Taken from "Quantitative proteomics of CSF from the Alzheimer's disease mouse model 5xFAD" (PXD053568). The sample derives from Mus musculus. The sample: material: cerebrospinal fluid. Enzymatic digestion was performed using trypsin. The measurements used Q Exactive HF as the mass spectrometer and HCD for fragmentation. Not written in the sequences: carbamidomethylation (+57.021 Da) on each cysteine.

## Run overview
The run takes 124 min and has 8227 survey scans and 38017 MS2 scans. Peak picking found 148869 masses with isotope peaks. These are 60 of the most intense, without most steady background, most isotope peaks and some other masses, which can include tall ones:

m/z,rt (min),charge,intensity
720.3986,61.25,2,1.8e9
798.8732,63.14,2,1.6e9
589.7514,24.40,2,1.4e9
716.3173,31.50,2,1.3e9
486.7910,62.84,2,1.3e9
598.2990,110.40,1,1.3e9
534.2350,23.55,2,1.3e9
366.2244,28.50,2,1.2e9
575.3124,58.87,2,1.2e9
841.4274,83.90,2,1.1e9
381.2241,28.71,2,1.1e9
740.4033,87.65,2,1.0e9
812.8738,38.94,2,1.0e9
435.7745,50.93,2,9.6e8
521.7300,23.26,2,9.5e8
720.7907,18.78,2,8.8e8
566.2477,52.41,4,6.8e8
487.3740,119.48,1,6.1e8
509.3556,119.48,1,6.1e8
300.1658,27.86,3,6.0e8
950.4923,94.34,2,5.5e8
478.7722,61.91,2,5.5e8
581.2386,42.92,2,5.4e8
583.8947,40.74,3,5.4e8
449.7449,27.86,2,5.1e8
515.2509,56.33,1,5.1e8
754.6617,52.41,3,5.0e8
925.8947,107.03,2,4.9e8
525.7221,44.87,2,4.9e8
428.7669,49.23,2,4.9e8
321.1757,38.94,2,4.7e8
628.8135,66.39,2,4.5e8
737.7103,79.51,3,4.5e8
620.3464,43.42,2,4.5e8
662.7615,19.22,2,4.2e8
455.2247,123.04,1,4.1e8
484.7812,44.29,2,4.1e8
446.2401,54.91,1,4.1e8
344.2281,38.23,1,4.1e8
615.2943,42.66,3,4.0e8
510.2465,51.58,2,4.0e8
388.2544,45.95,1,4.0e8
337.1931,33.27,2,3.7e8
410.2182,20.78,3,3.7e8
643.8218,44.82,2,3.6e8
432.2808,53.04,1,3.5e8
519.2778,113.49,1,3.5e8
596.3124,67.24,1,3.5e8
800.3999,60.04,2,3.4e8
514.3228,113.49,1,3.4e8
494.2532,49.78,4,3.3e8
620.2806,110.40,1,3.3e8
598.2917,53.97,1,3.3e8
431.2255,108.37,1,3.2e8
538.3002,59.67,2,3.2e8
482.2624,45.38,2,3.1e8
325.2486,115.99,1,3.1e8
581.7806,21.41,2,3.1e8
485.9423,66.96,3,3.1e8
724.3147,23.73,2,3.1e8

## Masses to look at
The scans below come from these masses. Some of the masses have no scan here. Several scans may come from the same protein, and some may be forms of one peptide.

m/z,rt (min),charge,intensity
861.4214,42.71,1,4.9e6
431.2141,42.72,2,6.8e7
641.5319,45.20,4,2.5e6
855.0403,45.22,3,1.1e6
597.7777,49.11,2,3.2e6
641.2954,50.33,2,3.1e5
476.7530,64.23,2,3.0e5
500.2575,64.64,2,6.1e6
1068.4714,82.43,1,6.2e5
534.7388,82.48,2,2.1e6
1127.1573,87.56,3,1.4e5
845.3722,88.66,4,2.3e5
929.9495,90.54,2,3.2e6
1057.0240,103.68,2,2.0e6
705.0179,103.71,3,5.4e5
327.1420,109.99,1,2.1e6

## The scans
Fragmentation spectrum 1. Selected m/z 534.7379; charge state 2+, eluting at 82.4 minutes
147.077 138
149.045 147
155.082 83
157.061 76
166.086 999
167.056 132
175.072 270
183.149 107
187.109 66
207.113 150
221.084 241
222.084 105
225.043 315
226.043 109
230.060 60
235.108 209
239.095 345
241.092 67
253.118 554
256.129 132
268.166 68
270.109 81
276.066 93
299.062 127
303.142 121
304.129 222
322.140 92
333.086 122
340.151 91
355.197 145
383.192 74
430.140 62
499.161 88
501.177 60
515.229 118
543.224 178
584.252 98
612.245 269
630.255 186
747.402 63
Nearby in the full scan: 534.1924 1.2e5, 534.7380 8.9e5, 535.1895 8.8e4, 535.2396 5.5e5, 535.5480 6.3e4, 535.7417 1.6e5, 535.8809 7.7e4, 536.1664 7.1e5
ID: CDGPLSVSSF
Assignment confidence: confident
Labelled peaks:
147.077 138 int. SS-28
149.045 147 ?
155.082 83 int. GP
157.061 76 int. SS-18
166.086 999 y_1
167.056 132 ?
175.072 270 int. SS
183.149 107 ?
187.109 66 int. SV
207.113 150 ?
221.084 241 ?
222.084 105 ?
225.043 315 ?
226.043 109 ?
230.060 60 ?
235.108 209 y_2-18
239.095 345 ?
241.092 67 ?
253.118 554 y_2
256.129 132 ?
268.166 68 int. GPL
270.109 81 int. DGP
276.066 93 b_2
299.062 127 ?
303.142 121 ?
304.129 222 ?
322.140 92 y_3-18
333.086 122 b_3
340.151 91 y_3
355.197 145 int. GPLS
383.192 74 int. DGPL
430.140 62 b_4
499.161 88 ?
501.177 60 ?
515.229 118 a_5
543.224 178 b_5
584.252 98 ?
612.245 269 b_6-18
630.255 186 b_6
747.402 63 ?

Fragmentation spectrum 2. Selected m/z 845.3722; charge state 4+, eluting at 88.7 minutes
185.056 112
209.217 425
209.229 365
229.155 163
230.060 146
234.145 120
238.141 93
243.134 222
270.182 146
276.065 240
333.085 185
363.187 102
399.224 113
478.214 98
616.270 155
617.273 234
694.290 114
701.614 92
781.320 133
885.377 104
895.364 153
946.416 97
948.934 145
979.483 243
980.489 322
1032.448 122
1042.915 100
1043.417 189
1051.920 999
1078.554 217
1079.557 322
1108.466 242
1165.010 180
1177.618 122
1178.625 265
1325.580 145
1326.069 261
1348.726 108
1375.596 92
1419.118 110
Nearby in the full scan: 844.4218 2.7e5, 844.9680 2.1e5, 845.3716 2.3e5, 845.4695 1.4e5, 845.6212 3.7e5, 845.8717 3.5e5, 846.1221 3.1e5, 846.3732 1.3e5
ID: CDGPLSVSSFILPHRPDNDESCNSSEDESK
Assignment confidence: fairly confident
Labelled peaks:
185.056 112 ?
209.217 425 ?
209.229 365 ?
229.155 163 ?
230.060 146 ?
234.145 120 y_2
238.141 93 ?
243.134 222 ?
270.182 146 ?
276.065 240 b_2
333.085 185 b_3
363.187 102 y_3
399.224 113 ?
478.214 98 y_4
616.270 155 ?
617.273 234 ?
694.290 114 y_6
701.614 92 y_18(3+)
781.320 133 y_7
885.377 104 b_9-18
895.364 153 y_8
946.416 97 ?
948.934 145 ?
979.483 243 ?
980.489 322 ?
1032.448 122 b_10-18
1042.915 100 y_18-18(2+)
1043.417 189 y_18-18(2+) M+1
1051.920 999 y_18(2+)
1078.554 217 ?
1079.557 322 ?
1108.466 242 y_19(2+)
1165.010 180 y_20(2+)
1177.618 122 ?
1178.625 265 ?
1325.580 145 y_23(2+)
1326.069 261 ?
1348.726 108 ?
1375.596 92 ?
1419.118 110 ?

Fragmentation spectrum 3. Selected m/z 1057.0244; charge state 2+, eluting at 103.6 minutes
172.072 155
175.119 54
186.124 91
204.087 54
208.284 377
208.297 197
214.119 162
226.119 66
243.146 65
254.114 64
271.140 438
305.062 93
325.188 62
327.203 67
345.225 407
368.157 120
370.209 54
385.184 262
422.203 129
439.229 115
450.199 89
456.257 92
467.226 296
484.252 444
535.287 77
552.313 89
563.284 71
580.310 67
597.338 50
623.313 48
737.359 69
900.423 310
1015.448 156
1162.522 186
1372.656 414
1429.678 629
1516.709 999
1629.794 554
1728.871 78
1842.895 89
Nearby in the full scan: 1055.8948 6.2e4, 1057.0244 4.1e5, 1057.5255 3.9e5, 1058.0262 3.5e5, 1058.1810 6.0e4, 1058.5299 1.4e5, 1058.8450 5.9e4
ID: NGVNVISGPIFDYNYN[Deamidated]GLR
Assignment confidence: confident
Labelled peaks:
172.072 155 b_2
175.119 54 y_1
186.124 91 int. VN-28
204.087 54 ?
208.284 377 ?
208.297 197 ?
214.119 162 int. VN
226.119 66 ?
243.146 65 a_3
254.114 64 b_3-17
271.140 438 b_3
305.062 93 ?
325.188 62 ?
327.203 67 int. NVI
345.225 407 y_3
368.157 120 b_4-17
370.209 54 int. GVNV
385.184 262 b_4
422.203 129 ?
439.229 115 ?
450.199 89 ?
456.257 92 a_5
467.226 296 b_5-17
484.252 444 b_5
535.287 77 ?
552.313 89 ?
563.284 71 ?
580.310 67 b_6-17
597.338 50 b_6
623.313 48 y_5
737.359 69 y_6
900.423 310 y_7
1015.448 156 y_8
1162.522 186 y_9
1372.656 414 y_11
1429.678 629 y_12
1516.709 999 y_13
1629.794 554 y_14
1728.871 78 y_15
1842.895 89 y_16

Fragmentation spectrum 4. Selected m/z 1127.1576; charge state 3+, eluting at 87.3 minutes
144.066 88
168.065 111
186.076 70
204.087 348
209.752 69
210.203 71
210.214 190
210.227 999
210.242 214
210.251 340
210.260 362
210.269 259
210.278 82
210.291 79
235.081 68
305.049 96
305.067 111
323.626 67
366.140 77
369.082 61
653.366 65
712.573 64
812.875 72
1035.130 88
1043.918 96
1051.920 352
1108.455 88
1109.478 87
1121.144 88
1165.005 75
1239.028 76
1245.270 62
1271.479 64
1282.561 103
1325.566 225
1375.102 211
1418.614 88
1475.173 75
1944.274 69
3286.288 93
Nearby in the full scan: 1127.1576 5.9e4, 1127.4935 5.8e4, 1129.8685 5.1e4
ID: CDGPLSVSSFILPHRPDNDESCNSSEDESK isolated at M+1
Assignment confidence: fairly confident
Labelled peaks:
144.066 88 ?
168.065 111 ?
186.076 70 ?
204.087 348 ?
209.752 69 ?
210.203 71 ?
210.214 190 ?
210.227 999 ?
210.242 214 ?
210.251 340 ?
210.260 362 ?
210.269 259 ?
210.278 82 ?
210.291 79 ?
235.081 68 ?
305.049 96 ?
305.067 111 ?
323.626 67 ?
366.140 77 ?
369.082 61 ?
653.366 65 ?
712.573 64 ?
812.875 72 ?
1035.130 88 y_28(3+)
1043.918 96 ?
1051.920 352 y_18(2+)
1108.455 88 y_19(2+)
1109.478 87 ?
1121.144 88 precursor-17(3+)
1165.005 75 y_20(2+)
1239.028 76 ?
1245.270 62 ?
1271.479 64 y_11
1282.561 103 ?
1325.566 225 y_23(2+)
1375.102 211 y_24(2+)
1418.614 88 y_25(2+)
1475.173 75 y_26(2+)
1944.274 69 ?
3286.288 93 ?

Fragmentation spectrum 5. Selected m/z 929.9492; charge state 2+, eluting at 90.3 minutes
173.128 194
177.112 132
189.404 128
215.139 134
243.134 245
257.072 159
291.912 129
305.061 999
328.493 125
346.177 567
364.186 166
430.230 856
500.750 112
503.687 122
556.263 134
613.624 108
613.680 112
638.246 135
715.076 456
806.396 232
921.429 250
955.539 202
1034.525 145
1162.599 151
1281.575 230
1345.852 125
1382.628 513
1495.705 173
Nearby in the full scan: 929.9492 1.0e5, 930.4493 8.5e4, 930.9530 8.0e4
ID: YSIITSCLDFTQPADK
Assignment confidence: fairly confident
Labelled peaks:
173.128 194 ?
177.112 132 ?
189.404 128 ?
215.139 134 int. IT
243.134 245 ?
257.072 159 ?
291.912 129 ?
305.061 999 ?
328.493 125 ?
346.177 567 b_3-18
364.186 166 b_3
430.230 856 y_4
500.750 112 ?
503.687 122 ?
556.263 134 ?
613.624 108 ?
613.680 112 ?
638.246 135 ?
715.076 456 ?
806.396 232 y_7
921.429 250 y_8
955.539 202 ?
1034.525 145 ?
1162.599 151 ?
1281.575 230 y_11
1345.852 125 ?
1382.628 513 y_12
1495.705 173 y_13

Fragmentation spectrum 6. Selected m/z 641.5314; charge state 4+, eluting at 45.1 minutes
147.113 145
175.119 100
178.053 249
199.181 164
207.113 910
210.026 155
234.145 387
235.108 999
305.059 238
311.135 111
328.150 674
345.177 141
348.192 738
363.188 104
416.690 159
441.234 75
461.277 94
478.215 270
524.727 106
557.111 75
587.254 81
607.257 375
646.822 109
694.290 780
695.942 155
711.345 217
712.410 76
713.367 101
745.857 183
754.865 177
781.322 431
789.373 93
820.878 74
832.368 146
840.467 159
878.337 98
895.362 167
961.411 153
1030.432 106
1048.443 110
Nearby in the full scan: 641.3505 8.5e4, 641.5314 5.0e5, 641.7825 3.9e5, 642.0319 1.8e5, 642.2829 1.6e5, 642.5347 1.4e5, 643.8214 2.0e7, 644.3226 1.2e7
Relative to scan 2, the neutral mass is about 815.36 Da lighter. The peaks in common include scan 2's y_2, y_3, y_4, y_6, y_7 and y_8.
ID: SFILPHRPDNDESCNSSEDESK
Assignment confidence: confident
Labelled peaks:
147.113 145 y_1
175.119 100 ?
178.053 249 ?
199.181 164 ?
207.113 910 a_2
210.026 155 ?
234.145 387 y_2
235.108 999 b_2
305.059 238 ?
311.135 111 ?
328.150 674 ?
345.177 141 y_3-18
348.192 738 b_3
363.188 104 y_3
416.690 159 ?
441.234 75 ?
461.277 94 b_4
478.215 270 y_4
524.727 106 ?
557.111 75 ?
587.254 81 ?
607.257 375 y_5
646.822 109 b_11(2+)
694.290 780 y_6
695.942 155 ?
711.345 217 b_12(2+)
712.410 76 ?
713.367 101 ?
745.857 183 b_13-18(2+)
754.865 177 b_13(2+)
781.322 431 y_7
789.373 93 ?
820.878 74 ?
832.368 146 ?
840.467 159 ?
878.337 98 y_8-17
895.362 167 y_8
961.411 153 ?
1030.432 106 ?
1048.443 110 ?

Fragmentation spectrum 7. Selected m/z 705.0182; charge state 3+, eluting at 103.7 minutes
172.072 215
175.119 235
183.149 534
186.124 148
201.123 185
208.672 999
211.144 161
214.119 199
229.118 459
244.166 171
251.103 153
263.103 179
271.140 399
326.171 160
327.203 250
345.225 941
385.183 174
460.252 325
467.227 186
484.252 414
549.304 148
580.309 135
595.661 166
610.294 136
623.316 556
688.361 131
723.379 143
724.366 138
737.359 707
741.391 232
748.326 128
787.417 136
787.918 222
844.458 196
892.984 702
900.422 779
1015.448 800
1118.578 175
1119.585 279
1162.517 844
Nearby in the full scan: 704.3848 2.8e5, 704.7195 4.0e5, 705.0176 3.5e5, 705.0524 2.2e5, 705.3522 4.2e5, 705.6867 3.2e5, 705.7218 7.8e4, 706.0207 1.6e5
Same neutral mass as scan 3, at another charge and at about the same time. Shared peaks include that scan's b_5, y_1, y_3, y_5, y_6, y_7, y_8 and y_9.
ID: NGVNVISGPIFDYNYN[Deamidated]GLR
Assignment confidence: confident
Labelled peaks:
172.072 215 b_2
175.119 235 y_1
183.149 534 int. PI-28
186.124 148 int. VN-28
201.123 185 int. IS
208.672 999 ?
211.144 161 int. PI
214.119 199 int. VN
229.118 459 ?
244.166 171 ?
251.103 153 ?
263.103 179 int. FD
271.140 399 b_3
326.171 160 ?
327.203 250 int. NVI
345.225 941 y_3
385.183 174 b_4
460.252 325 y_4
467.227 186 b_5-17
484.252 414 b_5
549.304 148 ?
580.309 135 b_6-17
595.661 166 ?
610.294 136 ?
623.316 556 y_5
688.361 131 ?
723.379 143 b_8-18
724.366 138 b_8-17
737.359 707 y_6
741.391 232 b_8
748.326 128 ?
787.417 136 ?
787.918 222 ?
844.458 196 ?
892.984 702 ?
900.422 779 y_7
1015.448 800 y_8
1118.578 175 ?
1119.585 279 ?
1162.517 844 y_9

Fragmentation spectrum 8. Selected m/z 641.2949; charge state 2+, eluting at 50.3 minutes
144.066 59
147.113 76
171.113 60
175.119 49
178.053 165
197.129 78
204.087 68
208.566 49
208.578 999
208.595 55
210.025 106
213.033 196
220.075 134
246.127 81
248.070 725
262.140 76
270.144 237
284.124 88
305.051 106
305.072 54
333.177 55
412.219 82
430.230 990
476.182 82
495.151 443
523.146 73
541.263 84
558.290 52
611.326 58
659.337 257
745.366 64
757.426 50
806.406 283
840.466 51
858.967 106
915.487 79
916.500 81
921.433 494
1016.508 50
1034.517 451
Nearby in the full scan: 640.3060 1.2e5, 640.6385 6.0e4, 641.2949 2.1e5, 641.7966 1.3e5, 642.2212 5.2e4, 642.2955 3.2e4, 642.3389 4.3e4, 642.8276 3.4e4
Compared with scan 5, the neutral mass is about 577.31 Da lighter. Recurring here: that scan's y_4, y_7 and y_8.
ID: SCLDFTQPADK
Assignment confidence: confident
Labelled peaks:
144.066 59 ?
147.113 76 y_1
171.113 60 ?
175.119 49 ?
178.053 165 ?
197.129 78 ?
204.087 68 ?
208.566 49 ?
208.578 999 ?
208.595 55 ?
210.025 106 ?
213.033 196 ?
220.075 134 a_2
246.127 81 ?
248.070 725 b_2
262.140 76 y_2
270.144 237 ?
284.124 88 int. PAD
305.051 106 ?
305.072 54 ?
333.177 55 y_3
412.219 82 y_4-18
430.230 990 y_4
476.182 82 b_4
495.151 443 ?
523.146 73 ?
541.263 84 y_5-17
558.290 52 y_5
611.326 58 ?
659.337 257 y_6
745.366 64 ?
757.426 50 ?
806.406 283 y_7
840.466 51 ?
858.967 106 ?
915.487 79 ?
916.500 81 ?
921.433 494 y_8
1016.508 50 y_9-18
1034.517 451 y_9

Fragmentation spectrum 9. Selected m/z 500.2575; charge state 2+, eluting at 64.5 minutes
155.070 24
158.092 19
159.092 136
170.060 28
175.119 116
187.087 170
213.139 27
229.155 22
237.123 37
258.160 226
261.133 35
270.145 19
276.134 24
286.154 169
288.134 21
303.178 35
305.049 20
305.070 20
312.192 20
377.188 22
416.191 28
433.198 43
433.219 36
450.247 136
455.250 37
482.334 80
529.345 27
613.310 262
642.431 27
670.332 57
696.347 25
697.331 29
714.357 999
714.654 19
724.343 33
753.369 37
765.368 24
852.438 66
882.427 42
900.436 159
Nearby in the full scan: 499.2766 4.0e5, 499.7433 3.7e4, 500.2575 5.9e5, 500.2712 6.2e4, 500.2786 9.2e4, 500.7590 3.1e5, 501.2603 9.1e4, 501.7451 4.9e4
ID: VWTYFQR
Assignment confidence: confident
Labelled peaks:
155.070 24 ?
158.092 19 y_1-17
159.092 136 Imm-W
170.060 28 ?
175.119 116 y_1
187.087 170 ?
213.139 27 ?
229.155 22 ?
237.123 37 ?
258.160 226 a_2
261.133 35 ?
270.145 19 ?
276.134 24 int. FQ
286.154 169 b_2
288.134 21 int. WT
303.178 35 y_2
305.049 20 ?
305.070 20 ?
312.192 20 ?
377.188 22 ?
416.191 28 ?
433.198 43 ?
433.219 36 y_3-17
450.247 136 y_3
455.250 37 ?
482.334 80 ?
529.345 27 ?
613.310 262 y_4
642.431 27 ?
670.332 57 ?
696.347 25 y_5-18
697.331 29 b_5
714.357 999 y_5
714.654 19 ?
724.343 33 ?
753.369 37 ?
765.368 24 ?
852.438 66 ?
882.427 42 y_6-18
900.436 159 y_6

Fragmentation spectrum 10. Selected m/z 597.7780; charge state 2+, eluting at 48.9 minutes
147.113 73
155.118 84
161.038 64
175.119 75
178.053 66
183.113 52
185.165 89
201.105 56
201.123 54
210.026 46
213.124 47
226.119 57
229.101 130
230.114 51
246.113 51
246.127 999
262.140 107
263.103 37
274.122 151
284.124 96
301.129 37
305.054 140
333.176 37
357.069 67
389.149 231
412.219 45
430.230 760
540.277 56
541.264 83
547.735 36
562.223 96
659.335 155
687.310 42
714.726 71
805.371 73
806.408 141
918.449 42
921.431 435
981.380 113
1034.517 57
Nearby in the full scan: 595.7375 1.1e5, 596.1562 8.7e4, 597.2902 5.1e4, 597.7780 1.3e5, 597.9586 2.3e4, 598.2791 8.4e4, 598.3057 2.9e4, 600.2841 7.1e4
Relative to scan 8, the neutral mass is about 87.03 Da lighter. Shared peaks include that scan's y_1, y_2, y_3, y_4, y_6, y_7, y_8 and y_9. Shifted by that mass: scan 8's b_4 to 389.15 (b_3 here).
ID: CLDFTQPADK
Assignment confidence: confident
Labelled peaks:
147.113 73 y_1
155.118 84 ?
161.038 64 ?
175.119 75 ?
178.053 66 ?
183.113 52 ?
185.165 89 ?
201.105 56 ?
201.123 54 ?
210.026 46 ?
213.124 47 ?
226.119 57 int. QP
229.101 130 ?
230.114 51 int. TQ
246.113 51 ?
246.127 999 a_2
262.140 107 y_2
263.103 37 int. DF
274.122 151 b_2
284.124 96 int. PAD
301.129 37 ?
305.054 140 ?
333.176 37 y_3
357.069 67 ?
389.149 231 b_3
412.219 45 y_4-18
430.230 760 y_4
540.277 56 y_5-18
541.264 83 y_5-17
547.735 36 ?
562.223 96 ?
659.335 155 y_6
687.310 42 ?
714.726 71 ?
805.371 73 ?
806.408 141 y_7
918.449 42 ?
921.431 435 y_8
981.380 113 ?
1034.517 57 y_9

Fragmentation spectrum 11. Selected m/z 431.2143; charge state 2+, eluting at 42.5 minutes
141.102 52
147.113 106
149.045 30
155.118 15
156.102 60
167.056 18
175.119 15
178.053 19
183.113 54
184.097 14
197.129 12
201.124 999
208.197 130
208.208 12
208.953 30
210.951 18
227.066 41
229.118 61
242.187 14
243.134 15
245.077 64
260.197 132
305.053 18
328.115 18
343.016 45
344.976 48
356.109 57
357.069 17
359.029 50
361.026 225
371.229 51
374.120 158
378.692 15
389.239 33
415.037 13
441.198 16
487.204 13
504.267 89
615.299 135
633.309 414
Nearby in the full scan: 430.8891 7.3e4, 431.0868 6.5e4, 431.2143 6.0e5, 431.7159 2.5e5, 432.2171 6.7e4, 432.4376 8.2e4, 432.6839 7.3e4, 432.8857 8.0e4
ID: DIEDEIK
Assignment confidence: confident
Labelled peaks:
141.102 52 ?
147.113 106 y_1
149.045 30 ?
155.118 15 ?
156.102 60 ?
167.056 18 ?
175.119 15 ?
178.053 19 ?
183.113 54 ?
184.097 14 ?
197.129 12 ?
201.124 999 a_2
208.197 130 ?
208.208 12 ?
208.953 30 ?
210.951 18 ?
227.066 41 int. ED-18
229.118 61 b_2
242.187 14 y_2-18
243.134 15 int. IE
245.077 64 int. ED
260.197 132 y_2
305.053 18 ?
328.115 18 ?
343.016 45 ?
344.976 48 ?
356.109 57 int. EDE-18
357.069 17 ?
359.029 50 ?
361.026 225 ?
371.229 51 y_3-18
374.120 158 int. EDE
378.692 15 ?
389.239 33 y_3
415.037 13 ?
441.198 16 ?
487.204 13 int. IEDE
504.267 89 y_4
615.299 135 y_5-18
633.309 414 y_5

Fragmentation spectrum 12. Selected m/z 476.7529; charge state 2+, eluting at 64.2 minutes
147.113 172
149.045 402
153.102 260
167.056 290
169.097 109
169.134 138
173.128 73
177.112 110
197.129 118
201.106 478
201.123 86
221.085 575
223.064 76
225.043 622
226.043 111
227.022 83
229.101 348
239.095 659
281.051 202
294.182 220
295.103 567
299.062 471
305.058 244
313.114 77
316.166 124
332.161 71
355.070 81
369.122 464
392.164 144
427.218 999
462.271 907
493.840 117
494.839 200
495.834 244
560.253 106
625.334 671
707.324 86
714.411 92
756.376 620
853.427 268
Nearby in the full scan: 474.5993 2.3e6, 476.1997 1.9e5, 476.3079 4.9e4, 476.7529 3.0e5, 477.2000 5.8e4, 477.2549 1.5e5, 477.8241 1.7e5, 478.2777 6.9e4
ID: VPMYPAFK
Assignment confidence: confident
Labelled peaks:
147.113 172 y_1
149.045 402 ?
153.102 260 ?
167.056 290 ?
169.097 109 ?
169.134 138 a_2
173.128 73 ?
177.112 110 ?
197.129 118 b_2
201.106 478 ?
201.123 86 ?
221.085 575 ?
223.064 76 ?
225.043 622 ?
226.043 111 ?
227.022 83 ?
229.101 348 ?
239.095 659 ?
281.051 202 ?
294.182 220 y_2
295.103 567 ?
299.062 471 ?
305.058 244 ?
313.114 77 ?
316.166 124 int. PAF
332.161 71 int. YPA
355.070 81 ?
369.122 464 ?
392.164 144 int. PMY
427.218 999 y_7(2+)
462.271 907 y_4
493.840 117 ?
494.839 200 ?
495.834 244 ?
560.253 106 int. PMYPA
625.334 671 y_5
707.324 86 int. PMYPAF
714.411 92 ?
756.376 620 y_6
853.427 268 y_7

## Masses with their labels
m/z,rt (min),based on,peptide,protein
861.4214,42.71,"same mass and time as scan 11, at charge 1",DIEDEIK,Enpp2
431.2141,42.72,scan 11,DIEDEIK,Enpp2
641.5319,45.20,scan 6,SFILPHRPDNDESCNSSEDESK,Enpp2
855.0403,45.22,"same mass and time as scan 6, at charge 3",SFILPHRPDNDESCNSSEDESK,Enpp2
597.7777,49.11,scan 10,CLDFTQPADK,Enpp2
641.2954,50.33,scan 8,SCLDFTQPADK,Enpp2
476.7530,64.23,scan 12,VPMYPAFK,Enpp2
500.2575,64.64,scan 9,VWTYFQR,Enpp2
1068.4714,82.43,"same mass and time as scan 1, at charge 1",CDGPLSVSSF,Enpp2
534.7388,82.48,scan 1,CDGPLSVSSF,Enpp2
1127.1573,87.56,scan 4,CDGPLSVSSFILPHRPDNDESCNSSEDESK isolated at M+1,Enpp2
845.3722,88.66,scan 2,CDGPLSVSSFILPHRPDNDESCNSSEDESK,Enpp2
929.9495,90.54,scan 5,YSIITSCLDFTQPADK,Enpp2
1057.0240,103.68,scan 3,NGVNVISGPIFDYNYN[Deamidated]GLR,Enpp2
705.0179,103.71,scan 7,NGVNVISGPIFDYNYN[Deamidated]GLR,Enpp2
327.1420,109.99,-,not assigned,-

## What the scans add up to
- Scans 1, 2, 3, 4, 5, 6, 7, 8, 9, 10, 11 and 12: 10 peptides of Autotaxin (Enpp2, Q9R1E6). These scans cover residues 702-709, 711-717, 728-753 and 768-813 of its 862 residues.